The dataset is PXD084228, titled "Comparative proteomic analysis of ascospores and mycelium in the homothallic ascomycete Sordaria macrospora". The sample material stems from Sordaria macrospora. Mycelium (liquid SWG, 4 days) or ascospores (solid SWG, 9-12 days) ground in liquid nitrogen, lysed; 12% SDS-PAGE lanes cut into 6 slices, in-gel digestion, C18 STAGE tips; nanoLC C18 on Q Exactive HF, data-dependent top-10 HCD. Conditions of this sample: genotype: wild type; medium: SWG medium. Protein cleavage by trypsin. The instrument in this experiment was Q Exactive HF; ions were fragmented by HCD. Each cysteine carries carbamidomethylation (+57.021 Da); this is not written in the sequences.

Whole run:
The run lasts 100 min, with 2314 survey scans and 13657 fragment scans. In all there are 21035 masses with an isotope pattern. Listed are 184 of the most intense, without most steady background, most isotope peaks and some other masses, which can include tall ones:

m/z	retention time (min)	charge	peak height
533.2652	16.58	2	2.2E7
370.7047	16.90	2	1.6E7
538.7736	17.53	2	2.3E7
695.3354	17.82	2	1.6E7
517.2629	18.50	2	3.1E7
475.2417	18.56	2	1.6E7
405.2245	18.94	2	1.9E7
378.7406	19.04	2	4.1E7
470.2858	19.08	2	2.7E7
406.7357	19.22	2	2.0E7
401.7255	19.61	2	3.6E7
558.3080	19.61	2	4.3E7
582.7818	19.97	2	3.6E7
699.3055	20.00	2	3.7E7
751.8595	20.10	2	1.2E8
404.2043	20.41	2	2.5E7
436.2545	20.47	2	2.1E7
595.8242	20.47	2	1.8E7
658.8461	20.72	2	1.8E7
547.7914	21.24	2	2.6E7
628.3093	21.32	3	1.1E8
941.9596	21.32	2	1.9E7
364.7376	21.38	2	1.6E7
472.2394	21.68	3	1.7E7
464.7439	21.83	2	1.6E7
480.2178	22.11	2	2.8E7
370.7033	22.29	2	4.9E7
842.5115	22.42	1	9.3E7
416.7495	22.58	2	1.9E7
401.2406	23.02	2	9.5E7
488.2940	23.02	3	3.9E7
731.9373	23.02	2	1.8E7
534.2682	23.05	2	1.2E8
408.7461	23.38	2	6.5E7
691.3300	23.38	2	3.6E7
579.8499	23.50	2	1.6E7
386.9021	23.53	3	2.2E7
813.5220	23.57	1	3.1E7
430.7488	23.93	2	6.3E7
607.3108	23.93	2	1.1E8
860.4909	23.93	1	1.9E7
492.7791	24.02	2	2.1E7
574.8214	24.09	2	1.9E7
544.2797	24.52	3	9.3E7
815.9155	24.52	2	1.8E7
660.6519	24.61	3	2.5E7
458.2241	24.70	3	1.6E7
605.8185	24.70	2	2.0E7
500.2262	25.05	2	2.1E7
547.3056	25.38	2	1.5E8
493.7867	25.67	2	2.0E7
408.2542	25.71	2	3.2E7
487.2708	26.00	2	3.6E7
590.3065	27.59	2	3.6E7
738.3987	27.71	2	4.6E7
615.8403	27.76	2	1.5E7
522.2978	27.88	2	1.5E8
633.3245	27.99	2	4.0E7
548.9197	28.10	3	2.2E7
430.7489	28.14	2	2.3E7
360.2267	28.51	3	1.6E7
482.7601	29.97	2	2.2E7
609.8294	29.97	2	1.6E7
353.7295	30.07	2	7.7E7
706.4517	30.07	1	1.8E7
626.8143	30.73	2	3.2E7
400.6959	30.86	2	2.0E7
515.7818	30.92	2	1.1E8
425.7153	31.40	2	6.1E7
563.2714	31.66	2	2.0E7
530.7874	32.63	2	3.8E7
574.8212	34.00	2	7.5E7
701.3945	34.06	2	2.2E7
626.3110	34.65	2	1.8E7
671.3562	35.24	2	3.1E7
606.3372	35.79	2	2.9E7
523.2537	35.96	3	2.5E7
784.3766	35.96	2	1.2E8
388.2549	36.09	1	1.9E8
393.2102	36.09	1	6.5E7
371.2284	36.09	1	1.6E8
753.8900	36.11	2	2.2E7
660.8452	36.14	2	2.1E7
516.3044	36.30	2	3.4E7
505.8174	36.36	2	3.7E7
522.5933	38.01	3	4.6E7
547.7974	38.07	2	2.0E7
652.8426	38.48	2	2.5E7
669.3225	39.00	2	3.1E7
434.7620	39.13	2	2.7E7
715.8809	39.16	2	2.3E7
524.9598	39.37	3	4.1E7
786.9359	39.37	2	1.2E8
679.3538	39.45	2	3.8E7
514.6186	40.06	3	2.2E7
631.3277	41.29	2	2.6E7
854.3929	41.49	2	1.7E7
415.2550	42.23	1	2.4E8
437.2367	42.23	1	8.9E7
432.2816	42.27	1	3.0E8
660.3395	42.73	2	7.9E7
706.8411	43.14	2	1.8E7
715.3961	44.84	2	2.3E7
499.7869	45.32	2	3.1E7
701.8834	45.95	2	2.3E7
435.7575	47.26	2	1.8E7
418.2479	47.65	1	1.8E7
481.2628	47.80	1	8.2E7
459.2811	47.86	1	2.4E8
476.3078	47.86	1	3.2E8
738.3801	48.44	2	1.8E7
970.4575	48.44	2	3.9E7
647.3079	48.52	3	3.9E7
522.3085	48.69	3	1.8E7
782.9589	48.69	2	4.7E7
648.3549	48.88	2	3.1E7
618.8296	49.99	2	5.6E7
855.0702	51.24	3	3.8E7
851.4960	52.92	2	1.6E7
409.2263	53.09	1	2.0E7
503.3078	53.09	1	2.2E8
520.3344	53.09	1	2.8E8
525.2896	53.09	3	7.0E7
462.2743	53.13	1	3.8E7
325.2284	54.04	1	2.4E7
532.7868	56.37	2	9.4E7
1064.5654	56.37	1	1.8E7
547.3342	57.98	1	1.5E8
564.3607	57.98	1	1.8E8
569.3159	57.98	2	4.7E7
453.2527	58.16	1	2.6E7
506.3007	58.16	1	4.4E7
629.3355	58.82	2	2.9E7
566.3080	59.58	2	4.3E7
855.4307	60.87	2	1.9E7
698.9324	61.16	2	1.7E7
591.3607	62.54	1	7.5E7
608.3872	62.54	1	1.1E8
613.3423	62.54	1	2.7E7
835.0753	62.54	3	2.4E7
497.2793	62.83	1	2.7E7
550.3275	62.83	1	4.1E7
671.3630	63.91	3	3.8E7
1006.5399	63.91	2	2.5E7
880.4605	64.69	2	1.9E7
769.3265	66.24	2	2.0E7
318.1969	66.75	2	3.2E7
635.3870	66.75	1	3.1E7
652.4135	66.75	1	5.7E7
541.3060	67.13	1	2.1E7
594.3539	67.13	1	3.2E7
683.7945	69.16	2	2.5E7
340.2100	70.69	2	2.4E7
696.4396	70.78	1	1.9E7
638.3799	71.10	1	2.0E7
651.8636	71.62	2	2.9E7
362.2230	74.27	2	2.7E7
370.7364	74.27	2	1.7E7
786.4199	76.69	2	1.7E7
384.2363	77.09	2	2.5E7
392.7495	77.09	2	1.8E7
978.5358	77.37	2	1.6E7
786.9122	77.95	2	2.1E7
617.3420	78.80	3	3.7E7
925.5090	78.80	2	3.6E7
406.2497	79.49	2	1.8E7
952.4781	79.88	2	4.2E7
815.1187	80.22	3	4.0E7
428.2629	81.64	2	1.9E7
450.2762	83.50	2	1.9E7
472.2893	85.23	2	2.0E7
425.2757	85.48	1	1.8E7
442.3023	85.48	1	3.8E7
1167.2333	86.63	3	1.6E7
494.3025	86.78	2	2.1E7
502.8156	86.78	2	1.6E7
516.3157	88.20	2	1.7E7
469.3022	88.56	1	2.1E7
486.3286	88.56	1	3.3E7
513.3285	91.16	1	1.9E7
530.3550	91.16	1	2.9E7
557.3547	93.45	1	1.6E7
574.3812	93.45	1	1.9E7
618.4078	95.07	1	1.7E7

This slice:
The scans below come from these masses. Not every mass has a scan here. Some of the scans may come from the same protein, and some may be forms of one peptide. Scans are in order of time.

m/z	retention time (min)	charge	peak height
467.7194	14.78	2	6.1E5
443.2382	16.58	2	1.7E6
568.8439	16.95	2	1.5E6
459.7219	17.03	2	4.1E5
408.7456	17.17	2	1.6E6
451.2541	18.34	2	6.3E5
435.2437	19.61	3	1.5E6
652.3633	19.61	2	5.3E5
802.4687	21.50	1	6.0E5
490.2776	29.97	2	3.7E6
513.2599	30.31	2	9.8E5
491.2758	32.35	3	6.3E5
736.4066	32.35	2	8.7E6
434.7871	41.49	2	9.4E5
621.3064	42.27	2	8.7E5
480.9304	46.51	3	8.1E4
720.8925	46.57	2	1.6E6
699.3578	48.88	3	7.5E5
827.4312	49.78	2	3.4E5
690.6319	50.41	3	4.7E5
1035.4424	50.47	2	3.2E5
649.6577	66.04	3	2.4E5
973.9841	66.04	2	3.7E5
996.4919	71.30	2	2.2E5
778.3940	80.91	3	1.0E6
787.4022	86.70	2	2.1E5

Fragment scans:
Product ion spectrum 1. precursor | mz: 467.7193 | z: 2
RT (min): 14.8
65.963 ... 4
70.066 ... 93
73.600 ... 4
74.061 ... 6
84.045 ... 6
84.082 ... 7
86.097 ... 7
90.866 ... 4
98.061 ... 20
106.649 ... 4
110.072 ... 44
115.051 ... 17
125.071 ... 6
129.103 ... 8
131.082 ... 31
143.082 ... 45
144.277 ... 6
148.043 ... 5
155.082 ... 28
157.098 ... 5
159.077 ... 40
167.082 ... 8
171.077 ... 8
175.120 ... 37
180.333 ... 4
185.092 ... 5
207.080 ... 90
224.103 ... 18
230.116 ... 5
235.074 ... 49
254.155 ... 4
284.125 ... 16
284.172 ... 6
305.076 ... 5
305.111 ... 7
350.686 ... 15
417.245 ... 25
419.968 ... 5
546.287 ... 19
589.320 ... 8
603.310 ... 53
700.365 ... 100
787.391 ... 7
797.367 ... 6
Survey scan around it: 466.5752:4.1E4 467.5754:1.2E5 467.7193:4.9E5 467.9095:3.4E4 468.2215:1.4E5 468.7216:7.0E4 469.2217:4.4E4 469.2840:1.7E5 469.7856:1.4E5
Fragment ions:
m/z 70.066: imm. P
m/z 84.045: imm. E-18
m/z 86.097: imm. L/I
m/z 155.082: internal PG
m/z 157.098: internal SP-28
m/z 167.082: internal SP-18
m/z 171.077: b2-64
m/z 175.120: y1
m/z 185.092: internal SP
m/z 207.080: a2
m/z 235.074: b2
m/z 284.125: internal PGE
m/z 350.686: y6(2+)
m/z 417.245: y3
m/z 546.287: y4
m/z 603.310: y5
m/z 700.365: y6
m/z 787.391: y7
Putative peptide: M(+15.99)SPGEIER, probability 99%
Protein: mitochondrial processing peptidase (SMACR_05811, A0A8S8ZMY7)

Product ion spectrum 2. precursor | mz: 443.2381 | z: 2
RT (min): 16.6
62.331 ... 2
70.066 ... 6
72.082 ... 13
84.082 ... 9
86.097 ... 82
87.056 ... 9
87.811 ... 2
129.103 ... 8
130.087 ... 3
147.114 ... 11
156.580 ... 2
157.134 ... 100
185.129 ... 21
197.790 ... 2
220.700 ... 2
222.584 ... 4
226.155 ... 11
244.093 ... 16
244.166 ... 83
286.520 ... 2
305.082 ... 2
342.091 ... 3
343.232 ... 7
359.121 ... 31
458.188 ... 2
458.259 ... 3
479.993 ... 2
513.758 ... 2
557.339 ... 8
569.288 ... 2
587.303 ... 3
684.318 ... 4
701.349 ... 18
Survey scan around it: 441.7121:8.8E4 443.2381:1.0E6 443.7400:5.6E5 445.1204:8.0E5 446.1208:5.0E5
Fragment ions:
m/z 70.066: imm. P
m/z 72.082: imm. V
m/z 84.082: imm. K-17
m/z 86.097: imm. L/I
m/z 87.056: imm. N
m/z 129.103: y1-18
m/z 130.087: y1-17
m/z 147.114: y1
m/z 157.134: a2
m/z 185.129: b2
m/z 226.155: y2-18
m/z 244.093: internal NE
m/z 244.166: y2
m/z 343.232: y3
m/z 359.121: internal NED
m/z 458.188: internal NEDV
m/z 458.259: y4
m/z 569.288: y5-18
m/z 587.303: y5
m/z 684.318: y6-17
m/z 701.349: y6
Putative peptide: ALNEDVPK, probability 99%
Protein: mitochondrial processing peptidase (SMACR_05811, A0A8S8ZMY7)

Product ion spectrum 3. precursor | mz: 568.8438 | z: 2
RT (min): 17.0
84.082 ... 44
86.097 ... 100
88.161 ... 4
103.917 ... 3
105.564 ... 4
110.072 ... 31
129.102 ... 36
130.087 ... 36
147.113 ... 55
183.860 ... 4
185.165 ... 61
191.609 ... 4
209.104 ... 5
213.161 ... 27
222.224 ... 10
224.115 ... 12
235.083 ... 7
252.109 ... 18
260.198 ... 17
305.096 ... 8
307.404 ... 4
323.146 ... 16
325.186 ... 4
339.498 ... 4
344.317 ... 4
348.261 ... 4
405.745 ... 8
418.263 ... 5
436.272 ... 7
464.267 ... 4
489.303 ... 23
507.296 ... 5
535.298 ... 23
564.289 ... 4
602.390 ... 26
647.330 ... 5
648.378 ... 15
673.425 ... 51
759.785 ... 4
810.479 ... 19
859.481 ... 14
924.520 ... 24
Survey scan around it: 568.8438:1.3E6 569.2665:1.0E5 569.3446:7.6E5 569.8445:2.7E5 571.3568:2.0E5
Fragment ions:
m/z 84.082: imm. K-17
m/z 86.097: imm. L/I
m/z 110.072: imm. H
m/z 129.102: y1-18
m/z 130.087: y1-17
m/z 147.113: y1
m/z 185.165: a2
m/z 209.104: internal HA
m/z 213.161: b2
m/z 224.115: internal NH-28
m/z 252.109: internal NH
m/z 260.198: y2
m/z 323.146: internal NHA
m/z 405.745: y8(2+)
m/z 418.263: y4
m/z 464.267: b4
m/z 489.303: y5
m/z 535.298: b5
m/z 602.390: y6
m/z 648.378: b6
m/z 673.425: y7
m/z 810.479: y8
m/z 859.481: b9-18
m/z 924.520: y9
Putative peptide: IVNHAIAGTIK, probability 99%
Protein: Anthranilate synthase (SMACR_08688, A0A8S8ZG58)

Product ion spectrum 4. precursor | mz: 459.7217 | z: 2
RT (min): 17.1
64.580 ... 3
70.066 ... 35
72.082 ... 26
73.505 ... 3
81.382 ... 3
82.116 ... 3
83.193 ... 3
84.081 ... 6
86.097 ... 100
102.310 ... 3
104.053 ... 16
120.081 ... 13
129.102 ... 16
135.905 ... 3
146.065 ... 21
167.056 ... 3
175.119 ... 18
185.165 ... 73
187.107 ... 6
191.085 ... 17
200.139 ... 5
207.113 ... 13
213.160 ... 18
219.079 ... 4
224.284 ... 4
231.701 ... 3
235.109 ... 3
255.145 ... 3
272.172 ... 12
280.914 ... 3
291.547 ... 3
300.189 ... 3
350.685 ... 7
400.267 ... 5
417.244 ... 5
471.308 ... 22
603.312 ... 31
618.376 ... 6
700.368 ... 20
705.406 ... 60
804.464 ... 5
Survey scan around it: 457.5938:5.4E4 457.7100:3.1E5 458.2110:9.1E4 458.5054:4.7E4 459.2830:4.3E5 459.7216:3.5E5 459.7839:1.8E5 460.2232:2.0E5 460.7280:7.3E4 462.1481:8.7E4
Against scan 1, the neutral mass is about 16.00 Da lighter. The peaks in common include scan 1's y1, y3, y5, y6 and y6(2+). Shifted by that mass: that scan's b2 to 219.079.
Fragment ions:
m/z 70.066: imm. P
m/z 86.097: imm. L/I
m/z 104.053: imm. M
m/z 175.119: y1
m/z 191.085: a2
m/z 219.079: b2
m/z 350.685: y6(2+)
m/z 417.244: y3
m/z 603.312: y5
m/z 700.368: y6
Putative peptide: MSPGEIER, probability 90%
Protein: mitochondrial processing peptidase (SMACR_05811, A0A8S8ZMY7)

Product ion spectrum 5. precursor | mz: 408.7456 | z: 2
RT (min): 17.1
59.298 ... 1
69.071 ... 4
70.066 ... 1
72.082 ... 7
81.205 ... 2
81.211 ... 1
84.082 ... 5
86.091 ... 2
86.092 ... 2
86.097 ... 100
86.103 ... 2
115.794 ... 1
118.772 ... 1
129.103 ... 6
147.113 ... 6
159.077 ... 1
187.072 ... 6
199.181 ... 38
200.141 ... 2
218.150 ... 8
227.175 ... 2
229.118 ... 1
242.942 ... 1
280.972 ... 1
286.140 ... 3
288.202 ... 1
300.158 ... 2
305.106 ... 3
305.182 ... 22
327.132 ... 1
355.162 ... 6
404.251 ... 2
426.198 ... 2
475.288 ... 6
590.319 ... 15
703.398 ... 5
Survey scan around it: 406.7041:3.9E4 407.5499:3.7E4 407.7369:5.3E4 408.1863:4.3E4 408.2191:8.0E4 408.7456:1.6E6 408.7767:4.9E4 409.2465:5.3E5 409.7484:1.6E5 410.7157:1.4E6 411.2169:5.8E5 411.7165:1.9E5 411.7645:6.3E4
Fragment ions:
m/z 72.082: imm. V
m/z 84.082: imm. K-17
m/z 86.097: imm. L/I
m/z 129.103: y1-18
m/z 147.113: y1
m/z 159.077: internal SA
m/z 187.072: internal DA
m/z 199.181: a2
m/z 200.141: y2-18
m/z 218.150: y2
m/z 227.175: b2
m/z 229.118: internal ID
m/z 286.140: internal DAV
m/z 300.158: internal IDA
m/z 305.182: y3
m/z 404.251: y4
m/z 475.288: y5
m/z 590.319: y6
m/z 703.398: y7
Putative peptide: IIDAVSAK, probability 99%
Protein: mitochondrial processing peptidase (SMACR_05811, A0A8S8ZMY7)

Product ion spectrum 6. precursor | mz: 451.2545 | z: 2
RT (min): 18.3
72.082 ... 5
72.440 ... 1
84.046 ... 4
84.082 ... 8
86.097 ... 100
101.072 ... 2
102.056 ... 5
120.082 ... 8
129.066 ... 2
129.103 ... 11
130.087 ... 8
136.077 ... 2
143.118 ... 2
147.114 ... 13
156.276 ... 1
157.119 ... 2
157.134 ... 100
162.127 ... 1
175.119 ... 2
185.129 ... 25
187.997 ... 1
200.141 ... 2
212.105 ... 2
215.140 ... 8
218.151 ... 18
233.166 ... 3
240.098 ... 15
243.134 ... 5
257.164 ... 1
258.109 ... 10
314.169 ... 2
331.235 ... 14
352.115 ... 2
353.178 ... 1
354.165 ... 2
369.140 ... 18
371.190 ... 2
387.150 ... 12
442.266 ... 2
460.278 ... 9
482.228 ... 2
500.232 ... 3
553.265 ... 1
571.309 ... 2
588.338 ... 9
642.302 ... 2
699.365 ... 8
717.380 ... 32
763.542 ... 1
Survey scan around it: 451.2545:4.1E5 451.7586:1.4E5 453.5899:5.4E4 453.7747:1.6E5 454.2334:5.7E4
Fragment ions:
m/z 84.046: imm. E-18
m/z 84.082: imm. K-17
m/z 86.097: imm. L/I
m/z 101.072: imm. Q
m/z 102.056: imm. E
m/z 129.103: y1-18
m/z 130.087: y1-17
m/z 147.114: y1
m/z 157.134: a2
m/z 185.129: b2
m/z 200.141: y2-18
m/z 215.140: internal LE-28
m/z 218.151: y2
m/z 240.098: internal EQ-18
m/z 243.134: internal LE
m/z 258.109: internal EQ
m/z 314.169: b3
m/z 331.235: y3
m/z 369.140: internal EQE-18
m/z 387.150: internal EQE
m/z 442.266: y4-18
m/z 460.278: y4
m/z 553.265: b5-18
m/z 571.309: y5-17
m/z 588.338: y5
m/z 699.365: y6-18
m/z 717.380: y6
Putative peptide: ALEQELAK, probability 99%
Protein: Anthranilate synthase (SMACR_08688, A0A8S8ZG58)

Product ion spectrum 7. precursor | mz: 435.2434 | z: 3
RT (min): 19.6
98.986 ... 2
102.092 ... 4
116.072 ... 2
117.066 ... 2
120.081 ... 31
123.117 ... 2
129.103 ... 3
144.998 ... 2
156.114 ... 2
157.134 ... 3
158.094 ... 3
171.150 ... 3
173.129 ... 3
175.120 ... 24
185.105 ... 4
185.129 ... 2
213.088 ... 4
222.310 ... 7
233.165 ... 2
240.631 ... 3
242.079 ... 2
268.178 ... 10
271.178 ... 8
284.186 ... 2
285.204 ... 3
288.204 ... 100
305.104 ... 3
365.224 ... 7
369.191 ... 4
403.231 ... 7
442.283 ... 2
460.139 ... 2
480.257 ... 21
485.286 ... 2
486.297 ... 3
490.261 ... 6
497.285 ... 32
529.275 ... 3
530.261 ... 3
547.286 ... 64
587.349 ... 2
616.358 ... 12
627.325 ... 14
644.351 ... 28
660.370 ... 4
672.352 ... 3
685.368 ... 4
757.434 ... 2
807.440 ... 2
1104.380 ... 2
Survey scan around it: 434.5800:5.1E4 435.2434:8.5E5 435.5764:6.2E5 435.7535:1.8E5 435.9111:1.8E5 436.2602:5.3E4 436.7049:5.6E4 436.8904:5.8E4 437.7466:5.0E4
Fragment ions:
m/z 120.081: imm. F
m/z 158.094: y1-17
m/z 175.120: y1
m/z 213.088: internal PD
m/z 240.631: b4-17(2+)
m/z 268.178: b2-17
m/z 271.178: y2-17
m/z 285.204: b2
m/z 288.204: y2
m/z 369.191: internal RPD
m/z 403.231: y3
m/z 480.257: b4-17
m/z 490.261: y4
m/z 497.285: b4
m/z 529.275: y5-18
m/z 530.261: y5-17
m/z 547.286: y5
m/z 616.358: a5
m/z 627.325: b5-17
m/z 644.351: b5
m/z 660.370: y6
m/z 757.434: b6
m/z 807.440: y7
Putative peptide: KRPDFIGSDIR, probability 99%
Protein: mitochondrial processing peptidase (SMACR_05811, A0A8S8ZMY7)

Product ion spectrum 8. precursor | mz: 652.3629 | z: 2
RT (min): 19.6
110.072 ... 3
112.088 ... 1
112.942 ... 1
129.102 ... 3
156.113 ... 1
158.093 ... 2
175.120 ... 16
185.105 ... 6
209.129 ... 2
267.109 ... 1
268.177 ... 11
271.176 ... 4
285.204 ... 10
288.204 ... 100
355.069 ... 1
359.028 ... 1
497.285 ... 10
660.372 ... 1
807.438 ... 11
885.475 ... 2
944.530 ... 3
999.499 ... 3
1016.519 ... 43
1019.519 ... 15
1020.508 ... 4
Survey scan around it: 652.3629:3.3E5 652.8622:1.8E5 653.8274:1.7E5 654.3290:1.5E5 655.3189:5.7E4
Same neutral mass as scan 7, at another charge and at about the same time. The peaks in common include scan 7's b2, b4, y1, y2, y6 and y7.
Fragment ions:
m/z 112.088: imm. R-17
m/z 158.093: y1-17
m/z 175.120: y1
m/z 268.177: b2-17
m/z 271.176: y2-17
m/z 285.204: b2
m/z 288.204: y2
m/z 497.285: b4
m/z 660.372: y6
m/z 807.438: y7
m/z 999.499: b9-17
m/z 1016.519: b9
m/z 1019.519: y9
Putative peptide: KRPDFIGSDIR, probability 99%
Protein: mitochondrial processing peptidase (SMACR_05811, A0A8S8ZMY7)

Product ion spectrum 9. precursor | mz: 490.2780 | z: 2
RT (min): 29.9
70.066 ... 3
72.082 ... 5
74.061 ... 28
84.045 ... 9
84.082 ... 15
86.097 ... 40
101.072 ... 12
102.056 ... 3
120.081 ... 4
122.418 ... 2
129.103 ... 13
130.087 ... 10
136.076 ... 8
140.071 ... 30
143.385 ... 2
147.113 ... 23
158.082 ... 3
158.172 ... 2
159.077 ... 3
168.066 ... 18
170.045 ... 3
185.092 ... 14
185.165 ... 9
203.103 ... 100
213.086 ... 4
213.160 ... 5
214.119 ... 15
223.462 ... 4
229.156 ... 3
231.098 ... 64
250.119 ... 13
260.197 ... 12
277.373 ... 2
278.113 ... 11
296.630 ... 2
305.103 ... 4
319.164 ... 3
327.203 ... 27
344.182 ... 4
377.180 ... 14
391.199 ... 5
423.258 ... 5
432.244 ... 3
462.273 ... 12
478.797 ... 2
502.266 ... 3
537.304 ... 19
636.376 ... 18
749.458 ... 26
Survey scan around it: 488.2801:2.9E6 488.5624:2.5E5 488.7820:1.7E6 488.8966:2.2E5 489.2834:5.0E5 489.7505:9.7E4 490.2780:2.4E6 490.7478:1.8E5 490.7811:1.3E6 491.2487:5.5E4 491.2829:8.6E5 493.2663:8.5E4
Fragment ions:
m/z 72.082: imm. V
m/z 74.061: a1
m/z 84.045: imm. E-18
m/z 84.082: imm. K-17
m/z 86.097: imm. L/I
m/z 102.056: imm. E
m/z 129.103: y1-18
m/z 130.087: y1-17
m/z 136.076: imm. Y
m/z 147.113: y1
m/z 185.165: internal LV-28
m/z 203.103: a2
m/z 213.086: b2-18
m/z 213.160: internal LV
m/z 214.119: internal VN
m/z 231.098: b2
m/z 250.119: internal NY-28
m/z 260.197: y2
m/z 278.113: internal NY
m/z 327.203: internal LVN
m/z 344.182: b3
m/z 377.180: internal VNY
m/z 391.199: internal NYI
m/z 423.258: y3
m/z 537.304: y4
m/z 636.376: y5
m/z 749.458: y6
Putative peptide: TELVNYIK, probability 99%
Protein: mitochondrial processing peptidase (SMACR_05811, A0A8S8ZMY7)

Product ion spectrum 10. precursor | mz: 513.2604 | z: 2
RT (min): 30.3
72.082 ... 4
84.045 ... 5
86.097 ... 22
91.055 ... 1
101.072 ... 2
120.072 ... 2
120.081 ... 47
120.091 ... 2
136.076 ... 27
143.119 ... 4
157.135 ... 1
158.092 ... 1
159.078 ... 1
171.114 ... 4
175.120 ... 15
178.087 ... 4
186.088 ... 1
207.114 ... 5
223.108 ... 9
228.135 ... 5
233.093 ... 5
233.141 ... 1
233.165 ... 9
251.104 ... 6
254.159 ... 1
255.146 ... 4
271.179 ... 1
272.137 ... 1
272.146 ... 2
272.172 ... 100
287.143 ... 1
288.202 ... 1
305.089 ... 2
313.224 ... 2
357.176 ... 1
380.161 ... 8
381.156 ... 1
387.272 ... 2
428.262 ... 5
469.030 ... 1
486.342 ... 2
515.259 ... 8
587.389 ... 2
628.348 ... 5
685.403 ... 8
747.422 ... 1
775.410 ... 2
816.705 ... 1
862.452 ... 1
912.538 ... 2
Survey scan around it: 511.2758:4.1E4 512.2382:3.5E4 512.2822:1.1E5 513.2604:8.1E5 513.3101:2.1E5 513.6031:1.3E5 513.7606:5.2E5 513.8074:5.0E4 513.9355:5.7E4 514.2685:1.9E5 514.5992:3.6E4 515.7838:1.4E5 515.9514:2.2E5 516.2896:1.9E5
Fragment ions:
m/z 86.097: imm. L/I
m/z 120.081: imm. F
m/z 136.076: imm. Y
m/z 143.119: internal IG-28
m/z 158.092: y1-17
m/z 171.114: internal IG
m/z 175.120: y1
m/z 223.108: a2
m/z 233.093: b2-18
m/z 251.104: b2
m/z 255.146: y2-17
m/z 272.172: y2
m/z 357.176: internal IGAD
m/z 380.161: b3-18
m/z 515.259: y5
m/z 628.348: y6
m/z 775.410: y7
m/z 862.452: y8
Putative peptide: YSFIGADPR, probability 99%
Protein: Anthranilate synthase (SMACR_08688, A0A8S8ZG58)

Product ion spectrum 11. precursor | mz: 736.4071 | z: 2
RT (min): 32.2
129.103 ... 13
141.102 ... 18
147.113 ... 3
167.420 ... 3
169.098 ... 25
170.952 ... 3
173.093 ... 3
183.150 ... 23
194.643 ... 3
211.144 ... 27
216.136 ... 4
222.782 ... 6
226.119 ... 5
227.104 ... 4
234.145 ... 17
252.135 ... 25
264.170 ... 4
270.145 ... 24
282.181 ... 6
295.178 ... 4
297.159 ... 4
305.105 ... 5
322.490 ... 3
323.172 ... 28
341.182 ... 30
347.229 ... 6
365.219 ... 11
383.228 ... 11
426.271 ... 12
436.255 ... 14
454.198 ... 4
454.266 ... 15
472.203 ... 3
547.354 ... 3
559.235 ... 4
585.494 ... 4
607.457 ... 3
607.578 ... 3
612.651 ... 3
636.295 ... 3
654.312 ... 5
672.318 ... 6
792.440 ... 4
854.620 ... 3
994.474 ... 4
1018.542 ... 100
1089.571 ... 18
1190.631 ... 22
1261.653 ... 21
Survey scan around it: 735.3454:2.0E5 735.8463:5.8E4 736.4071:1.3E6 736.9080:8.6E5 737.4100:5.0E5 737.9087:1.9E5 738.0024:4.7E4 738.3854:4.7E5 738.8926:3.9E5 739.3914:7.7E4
Fragment ions:
m/z 129.103: y1-18
m/z 141.102: internal PA-28
m/z 147.113: y1
m/z 169.098: internal PA
m/z 173.093: internal AT
m/z 183.150: a2
m/z 211.144: b2
m/z 216.136: y2-18
m/z 227.104: internal PE
m/z 234.145: y2
m/z 252.135: internal PAT-18
m/z 264.170: b3-18
m/z 270.145: internal PAT
m/z 282.181: b3
m/z 341.182: internal PATA
m/z 347.229: y3
m/z 365.219: b4-18
m/z 383.228: b4
m/z 426.271: a5
m/z 436.255: b5-18
m/z 454.266: b5
m/z 472.203: internal PESSA
m/z 559.235: internal PESSAS
m/z 792.440: y8
m/z 994.474: b11-18
m/z 1018.542: y10
m/z 1089.571: y11
m/z 1190.631: y12
m/z 1261.653: y13
Putative peptide: LPATAPESSASILSK, probability 99%
Protein: mitochondrial processing peptidase (SMACR_05811, A0A8S8ZMY7)

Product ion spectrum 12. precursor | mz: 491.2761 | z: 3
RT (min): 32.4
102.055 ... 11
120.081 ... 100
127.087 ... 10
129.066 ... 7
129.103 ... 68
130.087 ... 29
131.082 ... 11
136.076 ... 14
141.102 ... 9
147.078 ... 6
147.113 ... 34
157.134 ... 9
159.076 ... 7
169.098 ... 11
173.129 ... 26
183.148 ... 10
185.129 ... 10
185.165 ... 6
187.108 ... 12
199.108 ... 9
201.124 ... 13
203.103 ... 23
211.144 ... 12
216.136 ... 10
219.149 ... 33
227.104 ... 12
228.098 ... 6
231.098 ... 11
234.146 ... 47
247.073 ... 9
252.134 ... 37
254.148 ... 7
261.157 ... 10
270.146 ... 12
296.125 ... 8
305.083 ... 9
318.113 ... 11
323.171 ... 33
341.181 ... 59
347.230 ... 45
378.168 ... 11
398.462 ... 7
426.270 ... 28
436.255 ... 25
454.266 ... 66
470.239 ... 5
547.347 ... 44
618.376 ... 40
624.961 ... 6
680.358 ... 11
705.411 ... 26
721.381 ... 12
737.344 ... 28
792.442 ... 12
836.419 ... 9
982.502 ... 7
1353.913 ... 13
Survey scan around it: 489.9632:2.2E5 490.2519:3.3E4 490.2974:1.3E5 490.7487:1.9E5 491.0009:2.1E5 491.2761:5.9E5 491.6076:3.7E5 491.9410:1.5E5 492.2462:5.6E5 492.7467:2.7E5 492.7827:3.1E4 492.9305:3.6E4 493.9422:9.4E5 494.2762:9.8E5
The same neutral mass as scan 11, in a different charge state and at about the same time. The peaks in common include scan 11's b2, b5, y1, y2, y3 and y8.
Fragment ions:
m/z 102.055: imm. E
m/z 129.103: y1-18
m/z 130.087: y1-17
m/z 147.113: y1
m/z 183.148: a2
m/z 211.144: b2
m/z 216.136: y2-18
m/z 234.146: y2
m/z 252.134: internal PAT-18
m/z 270.146: internal PAT
m/z 341.181: internal PATA
m/z 347.230: y3
m/z 426.270: a5
m/z 436.255: b5-18
m/z 454.266: b5
m/z 547.347: y5
m/z 618.376: y6
m/z 680.358: b7
m/z 705.411: y7
m/z 792.442: y8
m/z 836.419: b9-18
Putative peptide: LPATAPESSASILSK, probability 99%
Protein: mitochondrial processing peptidase (SMACR_05811, A0A8S8ZMY7)

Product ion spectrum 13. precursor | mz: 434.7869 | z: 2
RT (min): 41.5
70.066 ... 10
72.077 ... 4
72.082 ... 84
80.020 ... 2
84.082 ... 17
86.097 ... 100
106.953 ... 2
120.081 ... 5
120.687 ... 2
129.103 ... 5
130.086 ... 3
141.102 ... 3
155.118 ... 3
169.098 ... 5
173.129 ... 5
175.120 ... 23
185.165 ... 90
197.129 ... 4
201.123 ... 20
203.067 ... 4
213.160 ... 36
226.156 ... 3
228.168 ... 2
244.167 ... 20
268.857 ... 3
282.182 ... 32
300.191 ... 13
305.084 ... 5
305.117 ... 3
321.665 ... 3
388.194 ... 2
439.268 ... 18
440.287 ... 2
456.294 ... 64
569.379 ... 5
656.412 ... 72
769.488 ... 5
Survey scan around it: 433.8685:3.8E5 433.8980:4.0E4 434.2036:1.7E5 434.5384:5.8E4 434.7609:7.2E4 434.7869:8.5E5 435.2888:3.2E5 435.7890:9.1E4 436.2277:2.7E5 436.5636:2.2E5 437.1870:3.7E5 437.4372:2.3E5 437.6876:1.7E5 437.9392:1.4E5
Fragment ions:
m/z 70.066: imm. P
m/z 72.082: imm. V
m/z 86.097: imm. L/I
m/z 141.102: internal PA-28
m/z 169.098: internal PA
m/z 173.129: internal LS-28
m/z 175.120: y1
m/z 185.165: a2
m/z 201.123: internal LS
m/z 213.160: b2
m/z 282.182: b3-18
m/z 300.191: b3
m/z 439.268: y4-17
m/z 456.294: y4
m/z 569.379: y5
m/z 656.412: y6
m/z 769.488: y7
Putative peptide: VLSIPALR, probability 99%
Protein: Anthranilate synthase (SMACR_08688, A0A8S8ZG58)

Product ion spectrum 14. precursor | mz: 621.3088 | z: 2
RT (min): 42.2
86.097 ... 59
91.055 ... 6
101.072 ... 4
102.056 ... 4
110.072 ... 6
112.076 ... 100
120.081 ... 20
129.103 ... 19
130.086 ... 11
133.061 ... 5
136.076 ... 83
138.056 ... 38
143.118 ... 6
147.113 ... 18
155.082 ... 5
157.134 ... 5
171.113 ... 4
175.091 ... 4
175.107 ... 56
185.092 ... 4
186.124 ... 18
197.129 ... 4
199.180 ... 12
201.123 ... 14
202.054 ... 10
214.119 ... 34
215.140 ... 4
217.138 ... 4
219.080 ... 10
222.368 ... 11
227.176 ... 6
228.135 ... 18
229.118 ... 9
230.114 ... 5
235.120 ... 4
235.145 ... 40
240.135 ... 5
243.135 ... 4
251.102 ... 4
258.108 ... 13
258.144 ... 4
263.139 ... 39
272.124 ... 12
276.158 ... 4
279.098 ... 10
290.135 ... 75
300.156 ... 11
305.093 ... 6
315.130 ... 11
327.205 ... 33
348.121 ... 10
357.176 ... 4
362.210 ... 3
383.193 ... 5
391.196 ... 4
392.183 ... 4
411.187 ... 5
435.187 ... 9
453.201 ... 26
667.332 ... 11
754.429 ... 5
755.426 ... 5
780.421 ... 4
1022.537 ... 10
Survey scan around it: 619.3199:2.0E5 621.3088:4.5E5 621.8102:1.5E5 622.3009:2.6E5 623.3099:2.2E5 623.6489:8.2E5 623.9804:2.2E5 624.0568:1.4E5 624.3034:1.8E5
Fragment ions:
m/z 86.097: imm. L/I
m/z 102.056: imm. E
m/z 129.103: y1-18
m/z 130.086: y1-17
m/z 136.076: imm. Y
m/z 147.113: y1
m/z 155.082: b2-64
m/z 219.080: b2
m/z 258.144: y2-18
m/z 276.158: y2
m/z 348.121: b3
m/z 392.183: internal IYD
m/z 667.332: y5
m/z 780.421: y6
m/z 1022.537: y8
Putative peptide: AM(+15.99)ELIYDLEK at M+1, probability 60%
Protein: Anthranilate synthase (SMACR_08688, A0A8S8ZG58), if the peptide is right

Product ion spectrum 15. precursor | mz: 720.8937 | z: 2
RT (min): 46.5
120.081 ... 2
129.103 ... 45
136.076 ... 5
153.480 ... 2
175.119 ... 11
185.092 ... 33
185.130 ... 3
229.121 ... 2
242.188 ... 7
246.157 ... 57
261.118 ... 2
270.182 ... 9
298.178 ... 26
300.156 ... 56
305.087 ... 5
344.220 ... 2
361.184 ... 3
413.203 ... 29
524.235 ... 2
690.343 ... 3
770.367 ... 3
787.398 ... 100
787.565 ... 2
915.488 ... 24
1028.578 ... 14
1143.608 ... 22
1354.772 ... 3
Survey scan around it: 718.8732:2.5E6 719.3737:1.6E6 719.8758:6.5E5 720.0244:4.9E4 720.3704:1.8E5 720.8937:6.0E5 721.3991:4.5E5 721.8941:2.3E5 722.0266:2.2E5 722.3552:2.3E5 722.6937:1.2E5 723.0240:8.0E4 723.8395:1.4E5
Fragment ions:
m/z 175.119: y1
m/z 185.092: b2
m/z 185.130: internal AL
m/z 229.121: internal LD
m/z 242.188: internal IK
m/z 246.157: y2
m/z 270.182: a3
m/z 298.178: b3
m/z 300.156: internal ALD
m/z 361.184: y3
m/z 413.203: b4
m/z 690.343: y6
m/z 770.367: y7-17
m/z 787.398: y7
m/z 915.488: y8
m/z 1028.578: y9
m/z 1143.608: y10
Putative peptide: (+42.01)-AALDIKPSLEDAR, probability 99%
Protein: Anthranilate synthase (SMACR_08688, A0A8S8ZG58)

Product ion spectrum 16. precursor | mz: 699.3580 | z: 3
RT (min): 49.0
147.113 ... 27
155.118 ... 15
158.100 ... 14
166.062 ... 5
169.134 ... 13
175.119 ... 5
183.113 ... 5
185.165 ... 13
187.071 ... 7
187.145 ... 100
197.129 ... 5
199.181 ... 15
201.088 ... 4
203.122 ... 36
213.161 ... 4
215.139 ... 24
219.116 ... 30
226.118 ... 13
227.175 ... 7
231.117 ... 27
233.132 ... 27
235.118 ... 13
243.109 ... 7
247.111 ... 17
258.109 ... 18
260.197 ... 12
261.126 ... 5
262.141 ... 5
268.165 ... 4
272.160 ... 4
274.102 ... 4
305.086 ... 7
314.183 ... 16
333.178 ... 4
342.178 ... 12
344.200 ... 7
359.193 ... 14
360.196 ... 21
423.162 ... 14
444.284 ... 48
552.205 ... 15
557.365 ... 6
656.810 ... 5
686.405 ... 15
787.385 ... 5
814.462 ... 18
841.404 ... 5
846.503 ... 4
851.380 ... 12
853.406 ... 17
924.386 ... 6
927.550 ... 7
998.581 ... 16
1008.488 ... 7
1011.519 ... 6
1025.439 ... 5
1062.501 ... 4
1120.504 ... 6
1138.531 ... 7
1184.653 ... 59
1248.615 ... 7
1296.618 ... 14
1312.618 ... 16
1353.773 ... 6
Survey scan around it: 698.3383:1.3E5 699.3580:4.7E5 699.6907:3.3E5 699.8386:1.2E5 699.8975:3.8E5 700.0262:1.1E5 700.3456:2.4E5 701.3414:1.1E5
Fragment ions:
m/z 147.113: y1
m/z 203.122: a2
m/z 231.117: b2
m/z 262.141: y2
m/z 333.178: y3
m/z 344.200: b3
m/z 656.810: y11(2+)
m/z 1312.618: y11
Putative peptide: MVLVGAGGVPHEQLVEM(+15.99)ADK, probability 75%; alternatively M(+15.99)VLVGAGGVPHEQLVEMADK, probability 15%
Protein: mitochondrial processing peptidase (SMACR_05811, A0A8S8ZMY7)

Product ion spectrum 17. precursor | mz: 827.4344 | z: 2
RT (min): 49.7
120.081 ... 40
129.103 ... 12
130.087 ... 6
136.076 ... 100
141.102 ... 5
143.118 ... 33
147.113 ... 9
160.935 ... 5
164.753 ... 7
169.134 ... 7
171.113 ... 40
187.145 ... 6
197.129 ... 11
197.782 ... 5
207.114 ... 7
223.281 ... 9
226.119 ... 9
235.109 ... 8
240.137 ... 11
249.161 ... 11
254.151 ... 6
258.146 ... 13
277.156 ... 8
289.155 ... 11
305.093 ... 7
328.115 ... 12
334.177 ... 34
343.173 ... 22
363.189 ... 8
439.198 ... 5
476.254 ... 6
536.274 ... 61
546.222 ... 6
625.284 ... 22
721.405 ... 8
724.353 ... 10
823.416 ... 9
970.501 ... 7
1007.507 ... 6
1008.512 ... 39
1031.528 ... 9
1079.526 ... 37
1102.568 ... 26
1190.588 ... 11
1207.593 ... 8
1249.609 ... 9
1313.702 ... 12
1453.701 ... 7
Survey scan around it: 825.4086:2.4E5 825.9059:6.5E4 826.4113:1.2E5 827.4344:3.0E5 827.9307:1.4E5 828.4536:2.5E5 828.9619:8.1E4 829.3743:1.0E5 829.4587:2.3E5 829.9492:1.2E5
Fragment ions:
m/z 120.081: imm. F
m/z 129.103: y1-18
m/z 130.087: y1-17
m/z 136.076: imm. Y
m/z 143.118: a2
m/z 147.113: y1
m/z 171.113: b2
m/z 207.114: internal AY-28
m/z 235.109: internal AY
m/z 249.161: internal YL-28
m/z 258.146: y2-18
m/z 277.156: internal YL
m/z 334.177: b3
m/z 363.189: y3
m/z 476.254: internal AYLQ
m/z 625.284: y5
m/z 724.353: y6
m/z 1008.512: y10
m/z 1207.593: y12
Putative peptide: VAYLQAGGGIVFDSEK, probability 99%
Protein: Anthranilate synthase (SMACR_08688, A0A8S8ZG58)

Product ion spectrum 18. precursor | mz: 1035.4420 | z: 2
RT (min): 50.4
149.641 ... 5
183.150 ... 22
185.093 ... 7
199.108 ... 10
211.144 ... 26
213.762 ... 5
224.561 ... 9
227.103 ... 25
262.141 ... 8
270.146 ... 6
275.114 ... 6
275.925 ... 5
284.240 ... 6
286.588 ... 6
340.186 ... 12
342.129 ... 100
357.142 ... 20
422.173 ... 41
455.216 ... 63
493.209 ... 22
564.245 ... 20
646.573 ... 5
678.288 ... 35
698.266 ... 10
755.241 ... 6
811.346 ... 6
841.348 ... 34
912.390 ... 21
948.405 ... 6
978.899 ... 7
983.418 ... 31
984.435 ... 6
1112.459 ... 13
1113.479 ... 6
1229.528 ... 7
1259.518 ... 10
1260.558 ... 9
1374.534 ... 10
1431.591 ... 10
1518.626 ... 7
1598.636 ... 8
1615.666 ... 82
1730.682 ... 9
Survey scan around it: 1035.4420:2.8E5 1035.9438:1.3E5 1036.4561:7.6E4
Fragment ions:
m/z 183.150: a2
m/z 185.093: internal PS
m/z 199.108: internal PE-28
m/z 211.144: b2
m/z 227.103: internal PE
m/z 262.141: y2
m/z 340.186: b3
m/z 342.129: internal PED
m/z 357.142: internal DPSG
m/z 422.173: y3
m/z 455.216: b4
m/z 493.209: y4
m/z 564.245: y5
m/z 678.288: y6
m/z 811.346: b8
m/z 841.348: y7
m/z 912.390: y8
m/z 978.899: y18(2+)
m/z 983.418: y9
m/z 1112.459: y10
m/z 1229.528: b12
m/z 1259.518: y11
m/z 1431.591: y13
m/z 1518.626: y14
m/z 1598.636: y15-17
m/z 1615.666: y15
m/z 1730.682: y16
Putative peptide: LPEDPSGDFEAAYNAACDK, probability 99%
Protein: Anthranilate synthase (SMACR_08688, A0A8S8ZG58)

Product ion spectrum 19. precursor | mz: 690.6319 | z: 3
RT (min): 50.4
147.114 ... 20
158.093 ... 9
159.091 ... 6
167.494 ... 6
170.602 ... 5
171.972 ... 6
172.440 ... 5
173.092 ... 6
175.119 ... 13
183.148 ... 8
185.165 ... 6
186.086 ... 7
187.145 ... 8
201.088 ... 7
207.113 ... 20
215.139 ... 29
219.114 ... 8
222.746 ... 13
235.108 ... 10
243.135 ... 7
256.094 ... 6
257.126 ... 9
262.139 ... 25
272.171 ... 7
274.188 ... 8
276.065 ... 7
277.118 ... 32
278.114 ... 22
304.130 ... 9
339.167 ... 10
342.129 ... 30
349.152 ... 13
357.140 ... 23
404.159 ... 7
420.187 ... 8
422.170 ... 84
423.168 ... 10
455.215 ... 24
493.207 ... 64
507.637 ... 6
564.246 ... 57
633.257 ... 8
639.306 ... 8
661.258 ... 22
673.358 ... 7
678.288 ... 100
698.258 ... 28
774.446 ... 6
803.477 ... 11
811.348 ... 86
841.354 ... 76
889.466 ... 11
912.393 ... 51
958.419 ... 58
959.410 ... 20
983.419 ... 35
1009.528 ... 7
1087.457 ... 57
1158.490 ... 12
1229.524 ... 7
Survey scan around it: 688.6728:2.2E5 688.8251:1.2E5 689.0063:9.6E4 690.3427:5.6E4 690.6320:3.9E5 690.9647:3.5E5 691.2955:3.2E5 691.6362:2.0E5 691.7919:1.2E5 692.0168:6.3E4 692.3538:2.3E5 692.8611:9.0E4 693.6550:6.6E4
The same neutral mass as scan 18, in a different charge state and at about the same time. The peaks in common include that scan's y2, y3, y4, y5, y6, y7, y8 and y9.
Fragment ions:
m/z 147.114: y1
m/z 158.093: internal NA-28
m/z 173.092: internal EA-28
m/z 183.148: a2
m/z 186.086: internal NA
m/z 201.088: internal EA
m/z 207.113: internal AY-28
m/z 235.108: internal AY
m/z 257.126: internal NAA
m/z 262.139: y2
m/z 276.065: internal CD
m/z 277.118: internal FE
m/z 278.114: internal YN
m/z 342.129: internal PED
m/z 349.152: internal AYN
m/z 357.140: internal DPSG
m/z 404.159: y3-18
m/z 420.187: internal AAYN
m/z 422.170: y3
m/z 455.215: b4
m/z 493.207: y4
m/z 564.246: y5
m/z 633.257: internal PSGDFE
m/z 639.306: b6
m/z 661.258: y6-17
m/z 678.288: y6
m/z 811.348: b8
m/z 841.354: y7
m/z 912.393: y8
m/z 958.419: b9
m/z 983.419: y9
m/z 1087.457: b10
m/z 1158.490: b11
m/z 1229.524: b12
Putative peptide: LPEDPSGDFEAAYNAACDK, probability 99%
Protein: Anthranilate synthase (SMACR_08688, A0A8S8ZG58)

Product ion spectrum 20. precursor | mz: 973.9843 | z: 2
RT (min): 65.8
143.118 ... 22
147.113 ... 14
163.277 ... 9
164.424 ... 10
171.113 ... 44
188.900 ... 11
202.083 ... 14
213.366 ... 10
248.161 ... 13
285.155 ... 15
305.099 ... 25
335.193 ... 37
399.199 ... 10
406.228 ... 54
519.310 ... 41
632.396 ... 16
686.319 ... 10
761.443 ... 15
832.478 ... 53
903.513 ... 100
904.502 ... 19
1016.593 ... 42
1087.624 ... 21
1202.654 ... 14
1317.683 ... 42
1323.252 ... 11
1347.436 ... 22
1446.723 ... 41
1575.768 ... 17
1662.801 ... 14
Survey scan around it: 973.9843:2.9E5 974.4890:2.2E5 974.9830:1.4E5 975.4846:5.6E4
Fragment ions:
m/z 143.118: a2
m/z 147.113: y1
m/z 171.113: b2
m/z 202.083: internal NS
m/z 248.161: y2
m/z 285.155: b3
m/z 335.193: y3
m/z 406.228: y4
m/z 519.310: y5
m/z 632.396: y6
m/z 761.443: y7
m/z 832.478: y8
m/z 903.513: y9
m/z 1016.593: y10
m/z 1087.624: y11
m/z 1202.654: y12
m/z 1317.683: y13
m/z 1446.723: y14
m/z 1575.768: y15
m/z 1662.801: y16
Putative peptide: GLNSEEDDALAAELLASTK, probability 99%
Protein: Anthranilate synthase (SMACR_08688, A0A8S8ZG58)

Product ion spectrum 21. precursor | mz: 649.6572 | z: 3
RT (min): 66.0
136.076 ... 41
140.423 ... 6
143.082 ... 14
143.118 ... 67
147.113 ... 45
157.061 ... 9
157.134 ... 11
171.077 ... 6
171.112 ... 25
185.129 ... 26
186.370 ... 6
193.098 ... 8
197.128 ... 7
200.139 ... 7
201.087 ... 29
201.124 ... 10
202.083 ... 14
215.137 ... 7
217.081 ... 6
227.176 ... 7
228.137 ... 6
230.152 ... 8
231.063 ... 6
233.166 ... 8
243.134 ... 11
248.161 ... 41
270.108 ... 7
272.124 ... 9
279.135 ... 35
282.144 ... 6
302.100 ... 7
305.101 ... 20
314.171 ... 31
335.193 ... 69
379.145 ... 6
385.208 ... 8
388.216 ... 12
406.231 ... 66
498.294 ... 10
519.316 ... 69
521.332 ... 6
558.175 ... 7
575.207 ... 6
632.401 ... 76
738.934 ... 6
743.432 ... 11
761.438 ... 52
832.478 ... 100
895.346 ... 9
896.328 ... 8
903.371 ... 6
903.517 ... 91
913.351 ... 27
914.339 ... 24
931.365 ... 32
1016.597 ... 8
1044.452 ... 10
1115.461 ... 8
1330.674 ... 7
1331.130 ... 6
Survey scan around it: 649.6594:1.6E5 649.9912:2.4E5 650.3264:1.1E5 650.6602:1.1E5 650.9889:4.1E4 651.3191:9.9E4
The same neutral mass as scan 20, in a different charge state and at about the same time. Recurring here: that scan's y3, y4, y5, y6, y7, y8, y9 and y10.
Fragment ions:
m/z 143.082: internal AA
m/z 143.118: a2
m/z 147.113: y1
m/z 157.134: internal AL-28
m/z 171.112: b2
m/z 185.129: internal AL
m/z 201.087: internal AE
m/z 202.083: internal NS
m/z 215.137: internal EL-28
m/z 217.081: internal SE
m/z 227.176: internal LL
m/z 230.152: y2-18
m/z 231.063: internal DD
m/z 243.134: internal EL
m/z 248.161: y2
m/z 272.124: internal AAE
m/z 302.100: internal DDA
m/z 314.171: internal AEL
m/z 335.193: y3
m/z 385.208: internal LAAE
m/z 388.216: y4-18
m/z 406.231: y4
m/z 519.316: y5
m/z 632.401: y6
m/z 743.432: y7-18
m/z 761.438: y7
m/z 832.478: y8
m/z 903.371: a9
m/z 903.517: y9
m/z 913.351: b9-18
m/z 914.339: b9-17
m/z 931.365: b9
m/z 1016.597: y10
m/z 1044.452: b10
Putative peptide: GLNSEEDDALAAELLASTK, probability 99%
Protein: Anthranilate synthase (SMACR_08688, A0A8S8ZG58)

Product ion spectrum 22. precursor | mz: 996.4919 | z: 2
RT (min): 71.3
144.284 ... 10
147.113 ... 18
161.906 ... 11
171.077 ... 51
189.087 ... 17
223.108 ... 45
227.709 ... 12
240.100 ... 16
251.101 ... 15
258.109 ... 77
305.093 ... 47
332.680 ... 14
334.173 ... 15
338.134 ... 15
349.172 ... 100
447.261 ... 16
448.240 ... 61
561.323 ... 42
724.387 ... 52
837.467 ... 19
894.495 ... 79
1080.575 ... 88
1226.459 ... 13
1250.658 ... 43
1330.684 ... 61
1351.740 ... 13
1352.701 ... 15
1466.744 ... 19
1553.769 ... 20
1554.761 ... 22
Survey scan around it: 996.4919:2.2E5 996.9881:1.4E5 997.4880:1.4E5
Fragment ions:
m/z 147.113: y1
m/z 171.077: b2-18
m/z 189.087: b2
m/z 223.108: internal SY-28
m/z 251.101: internal SY
m/z 258.109: b3-18
m/z 334.173: internal GIY
m/z 338.134: internal SYS
m/z 349.172: y3
m/z 447.261: internal GIYL
m/z 448.240: y4
m/z 561.323: y5
m/z 724.387: y6
m/z 837.467: y7
m/z 894.495: y8
m/z 1080.575: y9
m/z 1250.658: y11
m/z 1351.740: y12
m/z 1466.744: y13
m/z 1553.769: y14
m/z 1554.761: y14+i
Putative peptide: STSYSDTGLWGIYLVSDK, probability 99%
Protein: mitochondrial processing peptidase (SMACR_05811, A0A8S8ZMY7)

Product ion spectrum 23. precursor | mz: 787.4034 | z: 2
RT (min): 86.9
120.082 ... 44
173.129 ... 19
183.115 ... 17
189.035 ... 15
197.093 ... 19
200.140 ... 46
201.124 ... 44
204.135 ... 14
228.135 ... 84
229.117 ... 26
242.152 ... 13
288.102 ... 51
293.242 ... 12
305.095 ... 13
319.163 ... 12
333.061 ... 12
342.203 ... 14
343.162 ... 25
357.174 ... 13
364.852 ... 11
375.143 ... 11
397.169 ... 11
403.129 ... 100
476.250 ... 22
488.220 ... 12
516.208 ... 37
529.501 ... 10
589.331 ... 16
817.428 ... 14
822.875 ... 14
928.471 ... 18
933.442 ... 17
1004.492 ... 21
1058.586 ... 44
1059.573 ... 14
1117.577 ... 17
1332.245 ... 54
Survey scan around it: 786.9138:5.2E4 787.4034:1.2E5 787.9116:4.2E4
Fragment ions:
m/z 189.035: b1
m/z 288.102: b2
m/z 342.203: internal DIL
m/z 403.129: b3
m/z 476.250: y4
m/z 488.220: a4
m/z 516.208: b4
m/z 589.331: y5
m/z 817.428: y7
m/z 928.471: y8-17
m/z 1058.586: y9
Putative peptide: (+27.99)-CVDILQDILQNSK, probability 90%
Protein: mitochondrial processing peptidase (SMACR_05811, A0A8S8ZMY7)

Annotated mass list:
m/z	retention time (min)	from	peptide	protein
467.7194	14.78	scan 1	M(+15.99)SPGEIER	mitochondrial processing peptidase (A0A8S8ZMY7)
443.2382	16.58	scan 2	ALNEDVPK	mitochondrial processing peptidase (A0A8S8ZMY7)
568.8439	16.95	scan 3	IVNHAIAGTIK	Anthranilate synthase (A0A8S8ZG58)
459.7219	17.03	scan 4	MSPGEIER	mitochondrial processing peptidase (A0A8S8ZMY7)
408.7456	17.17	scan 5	IIDAVSAK	mitochondrial processing peptidase (A0A8S8ZMY7)
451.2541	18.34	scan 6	ALEQELAK	Anthranilate synthase (A0A8S8ZG58)
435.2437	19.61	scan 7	KRPDFIGSDIR	mitochondrial processing peptidase (A0A8S8ZMY7)
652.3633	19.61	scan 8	KRPDFIGSDIR	mitochondrial processing peptidase (A0A8S8ZMY7)
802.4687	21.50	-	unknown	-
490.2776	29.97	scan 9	TELVNYIK	mitochondrial processing peptidase (A0A8S8ZMY7)
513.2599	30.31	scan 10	YSFIGADPR	Anthranilate synthase (A0A8S8ZG58)
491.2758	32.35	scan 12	LPATAPESSASILSK	mitochondrial processing peptidase (A0A8S8ZMY7)
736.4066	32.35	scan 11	LPATAPESSASILSK	mitochondrial processing peptidase (A0A8S8ZMY7)
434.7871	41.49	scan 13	VLSIPALR	Anthranilate synthase (A0A8S8ZG58)
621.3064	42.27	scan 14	AM(+15.99)ELIYDLEK at M+1 (uncertain)	Anthranilate synthase (A0A8S8ZG58), if the peptide is right
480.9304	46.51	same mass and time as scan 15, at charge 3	(+42.01)-AALDIKPSLEDAR	Anthranilate synthase (A0A8S8ZG58)
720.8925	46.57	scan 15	(+42.01)-AALDIKPSLEDAR	Anthranilate synthase (A0A8S8ZG58)
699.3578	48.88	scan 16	MVLVGAGGVPHEQLVEM(+15.99)ADK (site uncertain)	mitochondrial processing peptidase (A0A8S8ZMY7)
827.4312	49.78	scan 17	VAYLQAGGGIVFDSEK	Anthranilate synthase (A0A8S8ZG58)
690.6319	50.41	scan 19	LPEDPSGDFEAAYNAACDK	Anthranilate synthase (A0A8S8ZG58)
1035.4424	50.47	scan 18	LPEDPSGDFEAAYNAACDK	Anthranilate synthase (A0A8S8ZG58)
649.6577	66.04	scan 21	GLNSEEDDALAAELLASTK	Anthranilate synthase (A0A8S8ZG58)
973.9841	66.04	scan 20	GLNSEEDDALAAELLASTK	Anthranilate synthase (A0A8S8ZG58)
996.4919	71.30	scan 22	STSYSDTGLWGIYLVSDK	mitochondrial processing peptidase (A0A8S8ZMY7)
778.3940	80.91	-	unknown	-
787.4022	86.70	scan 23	(+27.99)-CVDILQDILQNSK	mitochondrial processing peptidase (A0A8S8ZMY7)

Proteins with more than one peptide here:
- Scans 1, 2, 4, 5, 7, 8, 9, 11, 12, 16, 22 and 23: 9 peptides of mitochondrial processing peptidase (SMACR_05811, A0A8S8ZMY7). These scans cover residues 63-83, 142-149, 157-176, 181-206, 275-292 and 355-370 of its 411 residues.
- Scans 3, 6, 10, 13, 15, 17, 18, 19, 20 and 21: 8 peptides of Anthranilate synthase (SMACR_08688, A0A8S8ZG58). These scans cover residues 2-14, 81-89, 107-114, 117-124, 189-207, 340-350, 352-370 and 509-524 of its 582 residues. Scan 14 may belong here too.